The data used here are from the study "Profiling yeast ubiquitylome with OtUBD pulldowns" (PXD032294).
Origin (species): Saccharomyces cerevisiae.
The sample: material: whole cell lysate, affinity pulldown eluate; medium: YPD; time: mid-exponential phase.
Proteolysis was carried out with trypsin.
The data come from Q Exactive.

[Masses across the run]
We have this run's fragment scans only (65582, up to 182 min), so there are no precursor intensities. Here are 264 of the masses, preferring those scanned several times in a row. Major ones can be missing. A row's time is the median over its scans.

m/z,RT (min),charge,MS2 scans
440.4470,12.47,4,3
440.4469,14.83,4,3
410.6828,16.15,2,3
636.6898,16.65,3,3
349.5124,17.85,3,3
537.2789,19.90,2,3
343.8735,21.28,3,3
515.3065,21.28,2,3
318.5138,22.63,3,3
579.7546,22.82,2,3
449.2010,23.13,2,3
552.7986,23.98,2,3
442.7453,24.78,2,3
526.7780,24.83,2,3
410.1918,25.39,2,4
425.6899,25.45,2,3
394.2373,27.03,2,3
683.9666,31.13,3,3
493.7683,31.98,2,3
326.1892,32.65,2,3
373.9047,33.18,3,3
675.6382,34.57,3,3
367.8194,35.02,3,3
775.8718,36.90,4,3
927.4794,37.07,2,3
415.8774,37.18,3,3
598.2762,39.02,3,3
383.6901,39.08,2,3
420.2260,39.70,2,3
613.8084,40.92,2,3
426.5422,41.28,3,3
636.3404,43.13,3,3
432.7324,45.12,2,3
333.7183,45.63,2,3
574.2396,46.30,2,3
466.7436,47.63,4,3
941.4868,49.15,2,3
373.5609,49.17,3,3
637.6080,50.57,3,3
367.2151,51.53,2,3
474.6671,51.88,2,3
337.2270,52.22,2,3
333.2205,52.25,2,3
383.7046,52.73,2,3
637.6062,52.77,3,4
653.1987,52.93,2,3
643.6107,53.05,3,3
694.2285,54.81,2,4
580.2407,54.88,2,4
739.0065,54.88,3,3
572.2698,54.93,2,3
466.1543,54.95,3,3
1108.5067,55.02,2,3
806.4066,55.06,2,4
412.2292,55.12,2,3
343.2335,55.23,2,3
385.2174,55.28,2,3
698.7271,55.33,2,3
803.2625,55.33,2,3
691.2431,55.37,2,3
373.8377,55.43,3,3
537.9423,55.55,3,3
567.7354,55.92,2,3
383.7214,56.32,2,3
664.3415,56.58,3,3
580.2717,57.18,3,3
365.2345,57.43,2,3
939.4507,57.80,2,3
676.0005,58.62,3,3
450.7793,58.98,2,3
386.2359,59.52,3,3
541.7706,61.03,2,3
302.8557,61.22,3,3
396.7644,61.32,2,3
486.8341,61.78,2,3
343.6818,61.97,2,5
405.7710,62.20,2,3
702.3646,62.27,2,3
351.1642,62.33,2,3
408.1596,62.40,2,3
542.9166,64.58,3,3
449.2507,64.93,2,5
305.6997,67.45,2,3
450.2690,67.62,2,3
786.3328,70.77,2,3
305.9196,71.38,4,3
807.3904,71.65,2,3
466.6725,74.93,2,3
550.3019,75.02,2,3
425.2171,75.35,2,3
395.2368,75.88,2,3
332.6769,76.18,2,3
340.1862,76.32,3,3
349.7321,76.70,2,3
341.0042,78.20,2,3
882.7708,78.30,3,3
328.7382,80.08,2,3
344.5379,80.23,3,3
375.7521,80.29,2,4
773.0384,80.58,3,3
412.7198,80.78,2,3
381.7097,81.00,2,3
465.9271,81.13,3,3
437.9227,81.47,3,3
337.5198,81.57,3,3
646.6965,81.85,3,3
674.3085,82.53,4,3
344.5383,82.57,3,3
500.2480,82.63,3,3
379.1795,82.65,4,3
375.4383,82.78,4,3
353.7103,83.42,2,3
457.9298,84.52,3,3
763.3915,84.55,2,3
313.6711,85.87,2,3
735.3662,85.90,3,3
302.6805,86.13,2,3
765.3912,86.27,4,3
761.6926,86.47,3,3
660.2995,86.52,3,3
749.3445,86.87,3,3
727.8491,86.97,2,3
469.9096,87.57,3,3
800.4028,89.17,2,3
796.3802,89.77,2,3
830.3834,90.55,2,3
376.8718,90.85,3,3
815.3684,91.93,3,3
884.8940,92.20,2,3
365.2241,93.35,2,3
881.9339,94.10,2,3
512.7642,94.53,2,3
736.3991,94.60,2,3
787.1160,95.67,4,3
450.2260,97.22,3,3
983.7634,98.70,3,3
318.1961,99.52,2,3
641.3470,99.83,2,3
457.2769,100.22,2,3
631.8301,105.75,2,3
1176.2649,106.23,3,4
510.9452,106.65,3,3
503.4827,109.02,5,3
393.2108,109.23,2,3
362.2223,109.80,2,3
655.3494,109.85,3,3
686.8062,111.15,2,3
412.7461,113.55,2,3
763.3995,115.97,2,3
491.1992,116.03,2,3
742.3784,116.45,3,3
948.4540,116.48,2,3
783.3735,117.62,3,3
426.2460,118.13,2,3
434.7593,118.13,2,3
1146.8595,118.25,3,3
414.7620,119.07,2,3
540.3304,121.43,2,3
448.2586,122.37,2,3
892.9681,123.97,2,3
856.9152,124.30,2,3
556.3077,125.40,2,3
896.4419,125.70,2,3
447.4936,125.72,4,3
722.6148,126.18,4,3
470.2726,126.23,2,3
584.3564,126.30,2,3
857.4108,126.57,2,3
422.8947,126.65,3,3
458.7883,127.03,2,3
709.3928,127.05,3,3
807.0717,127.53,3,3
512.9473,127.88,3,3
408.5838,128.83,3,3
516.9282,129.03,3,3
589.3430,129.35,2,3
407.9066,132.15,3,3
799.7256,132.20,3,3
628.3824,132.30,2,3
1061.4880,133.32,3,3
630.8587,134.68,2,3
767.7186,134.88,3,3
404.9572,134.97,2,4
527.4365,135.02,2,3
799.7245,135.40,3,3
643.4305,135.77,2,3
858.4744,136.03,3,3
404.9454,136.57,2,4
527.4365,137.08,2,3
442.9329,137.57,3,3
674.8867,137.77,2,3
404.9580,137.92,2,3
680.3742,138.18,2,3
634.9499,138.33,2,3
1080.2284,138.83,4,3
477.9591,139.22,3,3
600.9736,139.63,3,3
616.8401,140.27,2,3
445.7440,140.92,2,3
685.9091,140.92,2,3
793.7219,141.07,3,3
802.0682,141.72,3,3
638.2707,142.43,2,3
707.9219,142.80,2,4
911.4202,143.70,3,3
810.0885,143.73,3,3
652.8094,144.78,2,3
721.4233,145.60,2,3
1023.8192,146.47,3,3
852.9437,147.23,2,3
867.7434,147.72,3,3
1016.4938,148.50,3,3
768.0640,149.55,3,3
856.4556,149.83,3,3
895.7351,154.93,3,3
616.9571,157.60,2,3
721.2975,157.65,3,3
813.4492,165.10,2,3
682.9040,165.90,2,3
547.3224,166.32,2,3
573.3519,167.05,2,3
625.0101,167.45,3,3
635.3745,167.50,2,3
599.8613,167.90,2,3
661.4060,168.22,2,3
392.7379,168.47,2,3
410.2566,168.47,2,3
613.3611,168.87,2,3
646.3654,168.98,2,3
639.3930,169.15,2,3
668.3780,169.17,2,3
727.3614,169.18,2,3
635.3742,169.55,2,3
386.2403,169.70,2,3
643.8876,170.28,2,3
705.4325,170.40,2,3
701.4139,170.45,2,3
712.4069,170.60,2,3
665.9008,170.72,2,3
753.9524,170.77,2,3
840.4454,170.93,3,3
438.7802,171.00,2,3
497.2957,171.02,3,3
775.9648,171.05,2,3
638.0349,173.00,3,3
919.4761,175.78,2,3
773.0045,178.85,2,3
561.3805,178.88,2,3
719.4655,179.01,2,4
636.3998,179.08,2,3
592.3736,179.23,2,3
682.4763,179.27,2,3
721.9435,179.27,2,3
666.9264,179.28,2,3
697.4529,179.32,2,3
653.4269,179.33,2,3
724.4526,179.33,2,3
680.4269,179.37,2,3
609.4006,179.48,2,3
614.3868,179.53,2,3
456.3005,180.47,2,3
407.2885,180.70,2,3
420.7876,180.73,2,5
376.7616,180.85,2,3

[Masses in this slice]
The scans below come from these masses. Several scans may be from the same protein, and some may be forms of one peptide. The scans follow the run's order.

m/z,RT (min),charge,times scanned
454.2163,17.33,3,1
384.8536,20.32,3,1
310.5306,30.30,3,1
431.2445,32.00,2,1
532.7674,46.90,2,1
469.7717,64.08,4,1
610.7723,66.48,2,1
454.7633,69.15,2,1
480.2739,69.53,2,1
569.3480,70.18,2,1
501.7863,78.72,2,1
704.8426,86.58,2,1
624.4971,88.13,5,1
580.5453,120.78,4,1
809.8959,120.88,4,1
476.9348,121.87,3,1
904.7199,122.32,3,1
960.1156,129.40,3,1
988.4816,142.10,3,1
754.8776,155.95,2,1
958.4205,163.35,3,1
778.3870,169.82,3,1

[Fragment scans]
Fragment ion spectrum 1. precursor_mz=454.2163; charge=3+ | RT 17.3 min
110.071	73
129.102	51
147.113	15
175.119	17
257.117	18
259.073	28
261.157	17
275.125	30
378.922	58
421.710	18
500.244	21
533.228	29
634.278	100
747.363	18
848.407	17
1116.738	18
Explained peaks: y1+ +R at 175.119 | y4+ +NED at 533.228 | y5+ +T at 634.278 | y6+ +I at 747.363 | y7+ +T at 848.407 | b2+ +HH at 275.125 | b4++ +HT at 257.117 | H immonium at 110.071
Rank 1: HHHTTITNEDR, secure
Source protein: Transcription initiation factor TFIID subunit 3 (TAF3, Q12297)

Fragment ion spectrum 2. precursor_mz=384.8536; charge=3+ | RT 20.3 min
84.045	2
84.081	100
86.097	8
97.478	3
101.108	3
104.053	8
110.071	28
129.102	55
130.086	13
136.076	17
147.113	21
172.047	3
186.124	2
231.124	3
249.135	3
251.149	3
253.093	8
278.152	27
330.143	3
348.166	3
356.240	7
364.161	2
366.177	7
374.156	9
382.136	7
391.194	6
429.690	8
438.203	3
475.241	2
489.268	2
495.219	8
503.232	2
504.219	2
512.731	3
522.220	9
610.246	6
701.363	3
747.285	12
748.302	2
Explained peaks: y1+ +K at 147.113 | y2+ +M at 278.152 | y4+ +ED at 522.220 | y5++ +H at 330.143 | y8++ +HDL at 512.731 | b7++ at 438.203 | y1-H2O+ at 129.102 | y1-NH3+ at 130.086 | b2-NH3+ at 249.135 | b3-NH3+ at 364.161 | b7-NH3++ at 429.690 | a1+ at 101.108 | int(HDL) at 366.177 | int(HED) at 382.136 | int(DLHE) at 495.219 | int(HDLH) at 503.232 | E-H2O immonium at 84.045 | K-NH3 immonium at 84.081 | L/I immonium at 86.097 | M immonium at 104.053 | H immonium at 110.071
Rank 1: KHDLHEDMK, secure
Source protein: ATP-dependent RNA helicase DOB1 (MTR4, P47047)

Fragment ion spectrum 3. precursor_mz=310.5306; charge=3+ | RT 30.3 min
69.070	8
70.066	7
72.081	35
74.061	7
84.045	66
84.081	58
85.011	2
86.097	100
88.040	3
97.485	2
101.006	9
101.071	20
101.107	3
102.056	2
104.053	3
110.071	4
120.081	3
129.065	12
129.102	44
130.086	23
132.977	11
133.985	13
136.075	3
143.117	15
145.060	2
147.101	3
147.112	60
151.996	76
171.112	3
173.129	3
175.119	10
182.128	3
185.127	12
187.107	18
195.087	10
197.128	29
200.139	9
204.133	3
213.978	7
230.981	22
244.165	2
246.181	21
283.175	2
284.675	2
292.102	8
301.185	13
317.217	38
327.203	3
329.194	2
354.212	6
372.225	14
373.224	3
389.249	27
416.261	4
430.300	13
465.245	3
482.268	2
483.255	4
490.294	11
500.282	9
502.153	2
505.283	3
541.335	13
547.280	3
Explained peaks: y1+ +K at 147.112 | y1++ at 74.061 | y2+ +V at 246.181 | y3+ +A at 317.217 | y4+ +I at 430.300 | b2+ +KA at 200.139 | b3+ +T at 301.185 | b4+ +A at 372.225 | b5+ +Q at 500.282 | y1-H2O+ at 129.102 | y1-NH3+ at 130.086 | y5-NH3+ at 541.335 | b2-H2O+ at 182.128 | b3-H2O+ at 283.175 | b4-H2O+ at 354.212 | b5-H2O+ at 482.268 | b5-NH3+ at 483.255 | a1+ at 101.107 | int(AV-CO) at 143.117 | int(AV) at 171.112 | int(IA) at 185.127 | V immonium at 72.081 | Q-NH3 immonium at 84.045 | K-NH3 immonium at 84.081 | L/I immonium at 86.097 | Q immonium at 101.071
Rank 1: KATAQIAVK, secure
Source protein: Heat shock protein STI1 (STI1, P15705)

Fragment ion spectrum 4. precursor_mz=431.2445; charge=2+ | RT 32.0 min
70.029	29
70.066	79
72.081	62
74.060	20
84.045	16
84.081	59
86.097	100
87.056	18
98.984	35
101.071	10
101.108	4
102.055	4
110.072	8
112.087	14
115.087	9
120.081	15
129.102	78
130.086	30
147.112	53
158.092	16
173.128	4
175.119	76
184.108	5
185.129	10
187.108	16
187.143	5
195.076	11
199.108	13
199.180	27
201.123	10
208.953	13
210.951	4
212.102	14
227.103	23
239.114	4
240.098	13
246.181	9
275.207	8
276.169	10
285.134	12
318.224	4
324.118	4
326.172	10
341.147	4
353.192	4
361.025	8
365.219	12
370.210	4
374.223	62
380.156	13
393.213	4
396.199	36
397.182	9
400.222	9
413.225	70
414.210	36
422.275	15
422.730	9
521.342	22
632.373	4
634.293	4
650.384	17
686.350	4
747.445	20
Explained peaks: y1+ +K at 147.112 | y2+ +K at 275.207 | y3+ +F at 422.275 | y4+ +V at 521.342 | y5+ +E at 650.384 | y6+ +P at 747.445 | y6++ at 374.223 | b2+ +NP at 212.102 | b3+ +E at 341.147 | y1-H2O+ at 129.102 | y1-NH3+ at 130.086 | y5-H2O+ at 632.373 | y6-H2O++ at 365.219 | b2-NH3+ at 195.076 | b3-NH3+ at 324.118 | a1+ at 87.056 | a2+ at 184.108 | prec-NH3++ at 422.730 | int(PEV) at 326.172 | P immonium at 70.066 | V immonium at 72.081 | E-H2O immonium at 84.045 | K-NH3 immonium at 84.081 | K immonium at 101.108 | E immonium at 102.055 | F immonium at 120.081
Rank 1: NPEVFKK, secure
Source protein: Heat shock protein STI1 (STI1, P15705)

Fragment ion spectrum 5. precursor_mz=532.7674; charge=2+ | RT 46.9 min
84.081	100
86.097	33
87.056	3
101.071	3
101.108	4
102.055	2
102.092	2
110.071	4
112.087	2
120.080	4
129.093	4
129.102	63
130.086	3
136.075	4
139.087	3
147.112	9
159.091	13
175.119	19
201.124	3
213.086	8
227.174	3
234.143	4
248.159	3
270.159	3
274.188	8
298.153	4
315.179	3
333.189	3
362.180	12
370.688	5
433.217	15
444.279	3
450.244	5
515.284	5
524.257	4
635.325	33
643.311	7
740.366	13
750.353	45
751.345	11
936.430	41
Explained peaks: y1+ +R at 175.119 | y3+ +QF at 450.244 | y5+ +GQ at 635.325 | y6+ +D at 750.353 | y7+ +W at 936.430 | b2+ +KW at 315.179 | y3-NH3+ at 433.217 | b2-NH3+ at 298.153 | a1+ at 101.108 | prec-NH3++ at 524.257 | K-NH3 immonium at 84.081 | Q immonium at 101.071 | R-NH3 immonium at 112.087 | F immonium at 120.080 | W immonium at 159.091
Rank 1: KWDGQQFR, secure
Source protein: ATP-dependent RNA helicase DOB1 (MTR4, P47047)

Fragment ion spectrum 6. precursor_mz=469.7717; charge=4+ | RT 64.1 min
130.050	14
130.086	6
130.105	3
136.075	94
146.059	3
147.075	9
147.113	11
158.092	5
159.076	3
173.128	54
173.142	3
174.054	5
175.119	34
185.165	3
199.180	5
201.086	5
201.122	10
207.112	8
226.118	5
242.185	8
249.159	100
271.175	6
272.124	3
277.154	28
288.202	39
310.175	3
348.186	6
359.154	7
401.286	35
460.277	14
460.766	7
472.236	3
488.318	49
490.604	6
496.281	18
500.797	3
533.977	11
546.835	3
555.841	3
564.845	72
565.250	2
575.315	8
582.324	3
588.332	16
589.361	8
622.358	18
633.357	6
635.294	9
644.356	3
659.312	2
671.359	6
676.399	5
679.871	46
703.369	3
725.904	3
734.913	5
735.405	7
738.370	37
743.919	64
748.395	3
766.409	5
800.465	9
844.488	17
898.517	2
Explained peaks: y1+ +R at 175.119 | y2+ +L at 288.202 | y3+ +L at 401.286 | y4+ +S at 488.318 | y5+ +T at 589.361 | y6+ +S at 676.399 | y8+ +PA at 844.488 | y9++ +R at 500.797 | y10++ +K at 564.845 | y11++ +D at 622.358 | y12++ +D at 679.871 | y13++ +K at 743.919 | y13+++ at 496.281 | y14++ +I at 800.465 | y14+++ at 533.977 | y15+++ +Y at 588.332 | b2+ +IY at 277.154 | b5+ +IKD at 633.357 | b11++ at 644.356 | y1-NH3+ at 158.092 | y2-NH3+ at 271.175 | y10-H2O++ at 555.841 | y12-NH3++ at 671.359 | y13-H2O++ at 734.913 | y13-NH3++ at 735.405 | a2+ at 249.159 | int(AS) at 159.076 | int(SL-CO) at 173.128 | int(SL) at 201.122 | int(IK) at 242.185 | int(KDD) at 359.154 | int(IKDD) at 472.236 | Y immonium at 136.075
Rank 1: IYIKDDKRPASTSLLR, secure
Source protein: Mitofusin FZO1 (FZO1, P38297)

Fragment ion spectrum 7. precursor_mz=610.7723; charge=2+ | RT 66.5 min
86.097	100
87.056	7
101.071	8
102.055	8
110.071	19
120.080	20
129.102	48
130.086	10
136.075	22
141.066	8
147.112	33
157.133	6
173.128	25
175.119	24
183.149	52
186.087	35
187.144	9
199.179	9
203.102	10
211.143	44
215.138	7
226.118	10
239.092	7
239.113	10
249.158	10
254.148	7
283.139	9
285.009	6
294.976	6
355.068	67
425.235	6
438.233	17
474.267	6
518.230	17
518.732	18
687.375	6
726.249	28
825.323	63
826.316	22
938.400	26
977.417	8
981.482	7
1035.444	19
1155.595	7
Explained peaks: y1+ +K at 147.112 | y6+ at 726.249 | y7+ +V at 825.323 | y8+ +L at 938.400 | y9+ +P at 1035.444 | y9++ at 518.230 | b2+ +AN at 186.087 | b3+ +P at 283.139 | y1-H2O+ at 129.102 | y1-NH3+ at 130.086 | int(PLVD) at 425.235 | L/I immonium at 86.097 | N immonium at 87.056 | y9++ isotope at 518.732
Rank 1: ANPLVDNC(+45.99)NSK, secure
Source protein: Endopolyphosphatase (PPN1, Q04119)

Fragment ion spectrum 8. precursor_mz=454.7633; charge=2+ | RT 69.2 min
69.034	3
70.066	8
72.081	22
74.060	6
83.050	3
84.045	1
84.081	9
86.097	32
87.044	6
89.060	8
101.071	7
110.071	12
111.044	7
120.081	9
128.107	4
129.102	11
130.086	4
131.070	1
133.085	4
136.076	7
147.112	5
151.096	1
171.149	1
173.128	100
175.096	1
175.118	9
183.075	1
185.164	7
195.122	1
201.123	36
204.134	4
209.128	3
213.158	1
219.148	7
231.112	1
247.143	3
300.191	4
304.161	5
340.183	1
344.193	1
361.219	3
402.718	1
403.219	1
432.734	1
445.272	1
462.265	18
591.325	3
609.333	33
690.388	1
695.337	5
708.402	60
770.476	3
Explained peaks: y1+ +R at 175.118 | y3+ +SV at 361.219 | y4+ +T at 462.265 | y5+ +F at 609.333 | y6+ +V at 708.402 | b2+ +TV at 201.123 | b3+ +V at 300.191 | y3-NH3+ at 344.193 | y5-H2O+ at 591.325 | y6-H2O+ at 690.388 | a1+ at 74.060 | a2+ at 173.128 | int(VF-CO) at 219.148 | int(VF) at 247.143 | V immonium at 72.081 | F immonium at 120.081
Rank 1: TVVFTSVR, secure
Source protein: ATP-dependent RNA helicase DOB1 (MTR4, P47047)

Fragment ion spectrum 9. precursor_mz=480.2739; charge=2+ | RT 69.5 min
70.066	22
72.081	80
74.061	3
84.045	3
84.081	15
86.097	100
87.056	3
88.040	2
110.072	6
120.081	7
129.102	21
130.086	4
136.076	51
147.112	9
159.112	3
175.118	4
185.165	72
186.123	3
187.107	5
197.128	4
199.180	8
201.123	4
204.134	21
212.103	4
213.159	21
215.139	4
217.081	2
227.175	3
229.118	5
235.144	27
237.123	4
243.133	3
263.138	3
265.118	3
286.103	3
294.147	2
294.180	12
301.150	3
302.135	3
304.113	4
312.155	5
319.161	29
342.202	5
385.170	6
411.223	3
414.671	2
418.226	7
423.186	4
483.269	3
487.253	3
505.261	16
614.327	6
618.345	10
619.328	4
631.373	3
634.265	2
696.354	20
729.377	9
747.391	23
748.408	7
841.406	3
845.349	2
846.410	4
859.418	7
Explained peaks: y1+ +K at 147.112 | y2+ +G at 204.134 | y3+ +N(+0.98) at 319.161 | y4+ +V at 418.226 | y5+ +S at 505.261 | y6+ +I at 618.345 | y7+ +E at 747.391 | b2+ +LV at 213.159 | b3+ +E at 342.202 | y1-H2O+ at 129.102 | y1-NH3+ at 130.086 | y2-H2O+ at 186.123 | y2-NH3+ at 187.107 | y3-H2O+ at 301.150 | y3-NH3+ at 302.135 | y5-H2O+ at 487.253 | y7-H2O+ at 729.377 | a2+ at 185.165 | int(IS) at 201.123 | int(EI-CO) at 215.139 | int(VE) at 229.118 | int(EI) at 243.133 | V immonium at 72.081 | E-H2O immonium at 84.045 | K-NH3 immonium at 84.081 | L/I immonium at 86.097
Rank 1: LVEISVN(+0.98)GK, secure
Source protein: ATP-dependent RNA helicase DOB1 (MTR4, P47047)

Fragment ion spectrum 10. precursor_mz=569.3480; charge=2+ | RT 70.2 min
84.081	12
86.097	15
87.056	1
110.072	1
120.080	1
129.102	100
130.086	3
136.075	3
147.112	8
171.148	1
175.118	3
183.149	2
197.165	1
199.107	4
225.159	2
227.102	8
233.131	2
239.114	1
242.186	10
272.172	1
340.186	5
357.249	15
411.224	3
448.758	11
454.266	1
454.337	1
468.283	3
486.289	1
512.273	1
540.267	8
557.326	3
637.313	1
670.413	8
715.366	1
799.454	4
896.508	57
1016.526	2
Explained peaks: y1+ +K at 147.112 | y3+ +PL at 357.249 | y4+ +E at 486.289 | y5+ +A at 557.326 | y6+ +L at 670.413 | y7+ +E at 799.454 | y8+ +P at 896.508 | y8++ at 448.758 | b2+ +LK at 242.186 | b4+ +PE at 468.283 | y1-H2O+ at 129.102 | y1-NH3+ at 130.086 | b2-NH3+ at 225.159 | int(PE-CO) at 199.107 | int(PE) at 227.102 | int(PEL) at 340.186 | int(PELA) at 411.224 | int(PELAE) at 540.267 | K-NH3 immonium at 84.081 | L/I immonium at 86.097
Rank 1: LKPELAEPLK, secure
Source protein: ATP-dependent RNA helicase DOB1 (MTR4, P47047)

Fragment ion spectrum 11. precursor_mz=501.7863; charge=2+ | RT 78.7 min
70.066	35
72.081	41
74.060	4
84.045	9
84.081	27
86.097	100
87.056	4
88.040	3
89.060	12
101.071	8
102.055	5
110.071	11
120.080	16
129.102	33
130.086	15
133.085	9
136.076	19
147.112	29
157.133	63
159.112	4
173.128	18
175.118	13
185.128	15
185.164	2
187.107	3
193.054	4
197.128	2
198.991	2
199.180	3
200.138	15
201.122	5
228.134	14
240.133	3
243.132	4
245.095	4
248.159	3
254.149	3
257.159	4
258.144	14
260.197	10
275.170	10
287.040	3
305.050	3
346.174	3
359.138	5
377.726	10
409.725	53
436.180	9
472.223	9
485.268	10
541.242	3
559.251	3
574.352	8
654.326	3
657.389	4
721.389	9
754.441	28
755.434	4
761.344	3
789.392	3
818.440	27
Explained peaks: y1+ +K at 147.112 | y2+ +I at 260.197 | y5+ +NLS at 574.352 | y6+ +M(+15.99) at 721.389 | y7+ +P at 818.440 | y7++ at 409.725 | b2+ +AL at 185.128 | y1-H2O+ at 129.102 | y1-NH3+ at 130.086 | y6-CH4SO+ at 657.389 | y7-CH4SO+ at 754.441 | y7-CH4SO++ at 377.726 | a2+ at 157.133 | int(LS-CO) at 173.128 | int(NL-CO) at 200.138 | int(LS) at 201.122 | int(NL) at 228.134 | int(PM(+15.99)) at 245.095 | int(PM(+15.99)N) at 359.138 | int(LPM(+15.99)N) at 472.223 | int(PM(+15.99)NLS) at 559.251 | P immonium at 70.066 | K-NH3 immonium at 84.081 | L/I immonium at 86.097 | N immonium at 87.056
Rank 1: ALPM(+15.99)NLSIK, secure
Source protein: Mitofusin FZO1 (FZO1, P38297)

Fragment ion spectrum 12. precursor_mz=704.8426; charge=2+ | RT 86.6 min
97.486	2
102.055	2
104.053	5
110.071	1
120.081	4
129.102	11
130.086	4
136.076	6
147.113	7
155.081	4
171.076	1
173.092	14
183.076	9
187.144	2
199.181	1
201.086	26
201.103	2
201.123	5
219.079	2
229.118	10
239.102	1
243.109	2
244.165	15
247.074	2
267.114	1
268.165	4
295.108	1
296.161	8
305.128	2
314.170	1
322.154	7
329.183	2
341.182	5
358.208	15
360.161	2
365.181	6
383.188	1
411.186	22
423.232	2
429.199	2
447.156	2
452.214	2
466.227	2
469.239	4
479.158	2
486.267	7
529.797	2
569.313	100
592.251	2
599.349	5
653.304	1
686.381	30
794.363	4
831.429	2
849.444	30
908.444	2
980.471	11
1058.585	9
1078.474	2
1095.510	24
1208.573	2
Explained peaks: y1+ +K at 147.113 | y2+ +P at 244.165 | y3+ +N at 358.208 | y4+ +Q at 486.267 | y5+ +I at 599.349 | y6+ +S at 686.381 | y7+ +Y at 849.444 | y9+ +DM at 1095.510 | b2+ +EA at 201.086 | b3+ +I at 314.170 | b4+ +D at 429.199 | y1-H2O+ at 129.102 | y1-NH3+ at 130.086 | y3-NH3+ at 341.182 | y4-NH3+ at 469.239 | y7-H2O+ at 831.429 | y9-NH3+ at 1078.474 | b2-H2O+ at 183.076 | b3-H2O+ at 296.161 | b4-H2O+ at 411.186 | a1+ at 102.055 | a2+ at 173.092 | int(SI) at 201.123 | int(DM-CO) at 219.079 | int(ID) at 229.118 | int(QN) at 243.109 | int(DM) at 247.074 | int(MY-CO) at 267.114 | int(MY) at 295.108 | int(SIQ) at 329.183 | int(IDM) at 360.161 | M immonium at 104.053 | Y immonium at 136.076
Rank 1: EAIDMYSIQNPK, secure
Source protein: Mitofusin FZO1 (FZO1, P38297)

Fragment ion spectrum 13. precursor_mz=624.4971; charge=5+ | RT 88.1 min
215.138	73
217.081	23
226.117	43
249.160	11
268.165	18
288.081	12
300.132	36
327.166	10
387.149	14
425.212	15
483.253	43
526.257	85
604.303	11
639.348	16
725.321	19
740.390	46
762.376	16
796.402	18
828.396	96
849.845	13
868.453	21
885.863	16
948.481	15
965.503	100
Explained peaks: y3+ +YSR at 425.212 | y4+ +T at 526.257 | y5+ +L at 639.348 | y6+ +T at 740.390 | y7+ +Q at 868.453 | y8+ +P at 965.503 | y8++ at 483.253 | b15++ at 849.845 | y8-NH3+ at 948.481 | int(TI) at 215.138 | int(TD) at 217.081 | int(PQ) at 226.117 | int(PQT) at 327.166
Rank 1: DSNKPHKDSTDQDDDAATIVPQTLTYSR, probable
Source protein: Mitofusin FZO1 (FZO1, P38297)

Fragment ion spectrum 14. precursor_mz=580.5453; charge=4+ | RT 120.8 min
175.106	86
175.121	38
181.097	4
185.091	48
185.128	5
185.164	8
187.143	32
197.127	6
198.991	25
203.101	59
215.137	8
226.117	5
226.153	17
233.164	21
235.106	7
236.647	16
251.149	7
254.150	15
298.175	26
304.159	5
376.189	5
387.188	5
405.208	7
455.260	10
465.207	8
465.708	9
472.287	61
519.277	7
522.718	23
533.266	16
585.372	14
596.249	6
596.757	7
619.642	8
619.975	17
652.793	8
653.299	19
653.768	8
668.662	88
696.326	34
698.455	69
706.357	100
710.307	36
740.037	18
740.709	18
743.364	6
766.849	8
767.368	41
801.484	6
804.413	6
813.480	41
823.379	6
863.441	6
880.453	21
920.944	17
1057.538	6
Explained peaks: y1+ +R at 175.121 | y4+ +PSL at 472.287 | y4++ at 236.647 | y5+ +L at 585.372 | y6+ +L at 698.455 | y7+ +D at 813.480 | y9+ +ED at 1057.538 | y13+++ at 519.277 | y16+++ +DGE at 619.642 | y17+++ +F at 668.662 | y18+++ +L at 706.357 | y19+++ +T at 740.037 | b2+ +TT at 203.101 | b12++ at 696.326 | y4-NH3+ at 455.260 | b2-H2O+ at 185.091 | b3-H2O+ at 298.175 | a2+ at 175.106 | int(TL-CO) at 187.143 | int(TL-H2O) at 197.127 | int(TL) at 215.137 | int(LFD) at 376.189 | y16+++ isotope at 619.975
Rank 1: TTLFDGEEGRREDDLLPSLR, secure
Source protein: Mitofusin FZO1 (FZO1, P38297)

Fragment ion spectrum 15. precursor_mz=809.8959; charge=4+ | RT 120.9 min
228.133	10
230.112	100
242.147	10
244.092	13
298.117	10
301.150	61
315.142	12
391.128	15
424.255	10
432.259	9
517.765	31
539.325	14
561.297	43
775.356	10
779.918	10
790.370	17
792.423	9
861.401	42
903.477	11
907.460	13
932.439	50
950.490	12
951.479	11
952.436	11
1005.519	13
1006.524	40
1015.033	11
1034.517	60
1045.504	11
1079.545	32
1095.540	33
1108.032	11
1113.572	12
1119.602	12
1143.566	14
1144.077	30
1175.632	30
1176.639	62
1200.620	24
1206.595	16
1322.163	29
Explained peaks: y3+ +REK at 432.259 | y4+ +E at 561.297 | y6+ +ND at 790.370 | y7+ +A at 861.401 | y8+ +A at 932.439 | y13++ at 779.918 | y16++ +NNI at 950.490 | y17++ +E at 1015.033 | y18++ +E at 1079.545 | y19++ +Q at 1143.566 | b2+ +TQ at 230.112 | b3+ +A at 301.150 | y17-NH3++ at 1006.524 | b19-H2O++ at 1144.077 | int(NI) at 228.133 | int(QL) at 242.147 | int(DQ) at 244.092 | int(M(+15.99)DQ) at 391.128
Rank 1: TQAFM(+15.99)DQLQEENNIRPIFIAANDEREK, probable
Source protein: Mitofusin FZO1 (FZO1, P38297)

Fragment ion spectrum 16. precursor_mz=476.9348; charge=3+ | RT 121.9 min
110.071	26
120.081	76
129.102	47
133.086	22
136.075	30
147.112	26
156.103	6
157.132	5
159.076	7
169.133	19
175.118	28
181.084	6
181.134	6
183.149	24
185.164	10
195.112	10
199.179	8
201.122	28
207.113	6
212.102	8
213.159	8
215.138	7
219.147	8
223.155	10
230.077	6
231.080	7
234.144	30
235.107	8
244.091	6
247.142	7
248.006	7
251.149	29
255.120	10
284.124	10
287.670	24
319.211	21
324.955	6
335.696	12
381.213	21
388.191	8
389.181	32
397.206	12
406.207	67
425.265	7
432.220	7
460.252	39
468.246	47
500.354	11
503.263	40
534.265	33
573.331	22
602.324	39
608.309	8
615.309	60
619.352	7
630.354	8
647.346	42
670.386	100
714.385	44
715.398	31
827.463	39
Explained peaks: y1+ +K at 147.112 | y2+ +S at 234.144 | y3+ +F at 381.213 | y4+ +S at 468.246 | y5+ +F at 615.309 | y6+ +V at 714.385 | y7+ +I at 827.463 | b3+ +KYN at 406.207 | b4+ +P at 503.263 | b5+ +V at 602.324 | y1-H2O+ at 129.102 | b3-H2O+ at 388.191 | b3-NH3+ at 389.181 | int(VI-CO) at 185.164 | int(FS-CO) at 207.113 | int(NP) at 212.102 | int(VI) at 213.159 | int(VF-CO) at 219.147 | int(FS) at 235.107 | int(VF) at 247.142 | F immonium at 120.081 | Y immonium at 136.075
Rank 1: KYNPVIVFSFSK, secure
Source protein: ATP-dependent RNA helicase DOB1 (MTR4, P47047)

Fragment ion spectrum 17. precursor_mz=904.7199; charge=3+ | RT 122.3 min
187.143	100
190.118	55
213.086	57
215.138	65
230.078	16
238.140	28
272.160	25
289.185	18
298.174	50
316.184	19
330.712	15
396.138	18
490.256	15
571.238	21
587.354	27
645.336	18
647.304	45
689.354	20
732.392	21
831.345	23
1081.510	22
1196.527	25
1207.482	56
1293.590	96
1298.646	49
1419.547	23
Explained peaks: y4+ at 490.256 | y6+ +LE at 732.392 | y9+ +FDS at 1081.510 | y10+ +D at 1196.527 | y11+ +P at 1293.590 | y11++ at 647.304 | b5+ at 571.238 | b7+ +PY at 831.345 | b11+ at 1207.482 | b13+ +PD at 1419.547
Rank 1: KPDDDPYSSSDPDPDFDSLEDSLR, probable
Source protein: Mitofusin FZO1 (FZO1, P38297)

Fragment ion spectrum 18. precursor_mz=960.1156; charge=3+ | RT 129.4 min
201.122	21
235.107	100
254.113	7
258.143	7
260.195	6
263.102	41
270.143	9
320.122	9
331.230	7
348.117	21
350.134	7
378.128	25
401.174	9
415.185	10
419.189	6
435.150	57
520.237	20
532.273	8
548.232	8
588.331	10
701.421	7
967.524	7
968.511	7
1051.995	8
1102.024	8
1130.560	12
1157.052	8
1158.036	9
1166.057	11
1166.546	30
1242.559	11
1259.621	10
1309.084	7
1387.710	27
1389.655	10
Explained peaks: y2+ +IK at 260.195 | y3+ +A at 331.230 | y5+ +EQ at 588.331 | y6+ +I at 701.421 | y8+ +HE at 967.524 | y10+ +EY at 1259.621 | y11+ +K at 1387.710 | y17++ at 1051.995 | y19++ +EV at 1166.057 | b2+ +DF at 263.102 | b3+ +D at 378.128 | b4+ +G at 435.150 | b5+ +I at 548.232 | y19-H2O++ at 1157.052 | a2+ at 235.107 | a3+ at 350.134 | a5+ at 520.237 | int(KE) at 258.143 | int(FDG) at 320.122
Rank 1: DFDGIEVEDEENVKEYHEIEQAIK, secure
Source protein: ATP-dependent RNA helicase DOB1 (MTR4, P47047)

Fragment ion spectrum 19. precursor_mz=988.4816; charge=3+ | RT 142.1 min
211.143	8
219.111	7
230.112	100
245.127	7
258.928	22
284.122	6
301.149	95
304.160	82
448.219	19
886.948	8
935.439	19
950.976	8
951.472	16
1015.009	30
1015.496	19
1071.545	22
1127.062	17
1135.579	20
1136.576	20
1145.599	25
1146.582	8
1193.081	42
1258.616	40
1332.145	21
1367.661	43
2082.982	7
Explained peaks: y2+ +ER at 304.160 | y10+ at 1145.599 | y16++ at 950.976 | y18++ +LQ at 1071.545 | y19++ +Q at 1135.579 | y20++ +D at 1193.081 | y21++ +M at 1258.616 | y22++ +F at 1332.145 | y23++ +A at 1367.661 | b2+ +TQ at 230.112 | b3+ +A at 301.149 | b4+ +F at 448.219 | b8+ at 935.439 | b17++ at 1015.009 | y19-NH3++ at 1127.062 | b3-NH3+ at 284.122 | b19-NH3++ at 1136.576 | int(PI) at 211.143 | int(AF) at 219.111 | y16++ isotope at 951.472
Rank 1: TQAFMDQLQEENNIRPIFIAANDER, probable
Source protein: Mitofusin FZO1 (FZO1, P38297)

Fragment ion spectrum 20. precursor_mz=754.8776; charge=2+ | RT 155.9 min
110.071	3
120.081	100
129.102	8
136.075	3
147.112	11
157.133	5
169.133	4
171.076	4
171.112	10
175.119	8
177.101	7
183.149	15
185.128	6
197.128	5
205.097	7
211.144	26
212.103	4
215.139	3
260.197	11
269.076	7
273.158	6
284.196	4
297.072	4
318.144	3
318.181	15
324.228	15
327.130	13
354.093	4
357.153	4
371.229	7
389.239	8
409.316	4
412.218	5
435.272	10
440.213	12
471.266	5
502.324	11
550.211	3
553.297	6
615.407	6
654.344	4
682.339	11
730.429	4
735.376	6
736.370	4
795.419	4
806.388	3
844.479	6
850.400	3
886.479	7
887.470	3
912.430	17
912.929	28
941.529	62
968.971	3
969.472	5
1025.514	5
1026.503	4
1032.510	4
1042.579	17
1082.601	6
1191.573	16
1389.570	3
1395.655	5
Explained peaks: y1+ +K at 147.112 | y2+ +L at 260.197 | y3+ +E at 389.239 | y4+ +I at 502.324 | y5+ +I at 615.407 | y6+ +D at 730.429 | y7+ +N at 844.479 | y8+ +P at 941.529 | y8++ at 471.266 | y9+ +T at 1042.579 | y10+ +C(+45.99) at 1191.573 | y12+ +GF at 1395.655 | b2+ +LG at 171.112 | b3+ +F at 318.181 | y1-H2O+ at 129.102 | y3-H2O+ at 371.229 | b5-H2O+ at 550.211 | int(GF-CO) at 177.101 | int(GF) at 205.097 | int(PN) at 212.103 | int(FC(+45.99)-CO) at 269.076 | int(FC(+45.99)) at 297.072 | int(PND) at 327.130 | int(GFC(+45.99)) at 354.093 | int(PNDI) at 440.213 | int(PNDII) at 553.297 | int(PNDIIE) at 682.339 | F immonium at 120.081
Rank 1: LGFC(+45.99)TPNDIIELK, secure
Source protein: ATP-dependent RNA helicase DOB1 (MTR4, P47047)

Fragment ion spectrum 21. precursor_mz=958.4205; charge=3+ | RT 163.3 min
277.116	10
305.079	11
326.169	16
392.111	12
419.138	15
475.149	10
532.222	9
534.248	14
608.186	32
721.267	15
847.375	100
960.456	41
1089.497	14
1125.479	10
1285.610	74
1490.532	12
Explained peaks: y5+ at 534.248 | y8+ +PTD at 847.375 | y9+ +L at 960.456 | y10+ +E at 1089.497 | y12+ +PV at 1285.610 | b2+ +(+42.01)-M(+15.99)D at 305.079 | b3+ +S at 392.111 | b5+ +TD at 608.186 | b6+ +L at 721.267 | b4-H2O+ at 475.149 | int(FE) at 277.116 | int(PVE) at 326.169 | int(DSTD) at 419.138
Rank 1: (+42.01)-M(+15.99)DSTDLFDVFEETPVELPTDSNGEK, probable
Source protein: ATP-dependent RNA helicase DOB1 (MTR4, P47047)

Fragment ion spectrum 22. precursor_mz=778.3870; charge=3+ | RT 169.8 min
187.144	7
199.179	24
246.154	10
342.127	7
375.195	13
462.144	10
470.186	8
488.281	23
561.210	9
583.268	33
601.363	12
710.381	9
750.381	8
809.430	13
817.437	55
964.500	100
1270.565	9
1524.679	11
Explained peaks: y2+ +AR at 246.154 | y3+ +E at 375.195 | y4+ +L at 488.281 | y5+ +I at 601.363 | y7+ +SE at 817.437 | y8+ +F at 964.500 | y13+ at 1524.679 | b7+ at 809.430 | b11+ at 1270.565 | a2+ at 199.179 | int(PED) at 342.127 | int(PC(+45.99)TN) at 462.144 | int(PEDQ) at 470.186 | int(PC(+45.99)TNV) at 561.210 | int(PEDQL) at 583.268
Rank 1: LLPEDQLPC(+45.99)TNVFSEILEAR, probable
Source protein: Mitofusin FZO1 (FZO1, P38297)

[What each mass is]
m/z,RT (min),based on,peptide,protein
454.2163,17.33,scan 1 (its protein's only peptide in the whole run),HHHTTITNEDR,TAF3 (rests on one peptide)
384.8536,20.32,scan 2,KHDLHEDMK,MTR4
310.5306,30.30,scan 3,KATAQIAVK,STI1
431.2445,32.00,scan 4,NPEVFKK,STI1
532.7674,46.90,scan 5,KWDGQQFR,MTR4
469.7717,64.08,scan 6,IYIKDDKRPASTSLLR,FZO1
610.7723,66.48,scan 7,ANPLVDNC(+45.99)NSK,PPN1
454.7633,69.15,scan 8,TVVFTSVR,MTR4
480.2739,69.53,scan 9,LVEISVN(+0.98)GK,MTR4
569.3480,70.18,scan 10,LKPELAEPLK,MTR4
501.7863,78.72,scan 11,ALPM(+15.99)NLSIK,FZO1
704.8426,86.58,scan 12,EAIDMYSIQNPK,FZO1
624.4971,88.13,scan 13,DSNKPHKDSTDQDDDAATIVPQTLTYSR,FZO1
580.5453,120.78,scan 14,TTLFDGEEGRREDDLLPSLR,FZO1
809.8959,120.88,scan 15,TQAFM(+15.99)DQLQEENNIRPIFIAANDEREK,FZO1
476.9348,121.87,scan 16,KYNPVIVFSFSK,MTR4
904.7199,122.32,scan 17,KPDDDPYSSSDPDPDFDSLEDSLR,FZO1
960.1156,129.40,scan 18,DFDGIEVEDEENVKEYHEIEQAIK,MTR4
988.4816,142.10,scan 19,TQAFMDQLQEENNIRPIFIAANDER,FZO1
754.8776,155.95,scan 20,LGFC(+45.99)TPNDIIELK,MTR4
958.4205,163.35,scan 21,(+42.01)-M(+15.99)DSTDLFDVFEETPVELPTDSNGEK,MTR4
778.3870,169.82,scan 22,LLPEDQLPC(+45.99)TNVFSEILEAR,FZO1

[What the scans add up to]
- Scans 2, 5, 8, 9, 10, 16, 18, 20 and 21: 9 peptides of ATP-dependent RNA helicase DOB1 (MTR4, P47047). These scans cover residues 1-25, 405-416, 515-530, 631-654, 679-687, 856-864, 892-904 and 955-964 of its 1073 residues.
- Scans 3 and 4: 2 peptides of Heat shock protein STI1 (STI1, P15705). These scans cover residues 470-478 and 569-575 of its 589 residues.
- Scans 6, 11, 12, 13, 14, 15, 17, 19 and 22: 9 peptides of Mitofusin FZO1 (FZO1, P38297). These scans cover residues 10-37, 55-74, 106-132, 212-231, 252-263, 288-303, 430-453 and 760-768 of its 855 residues.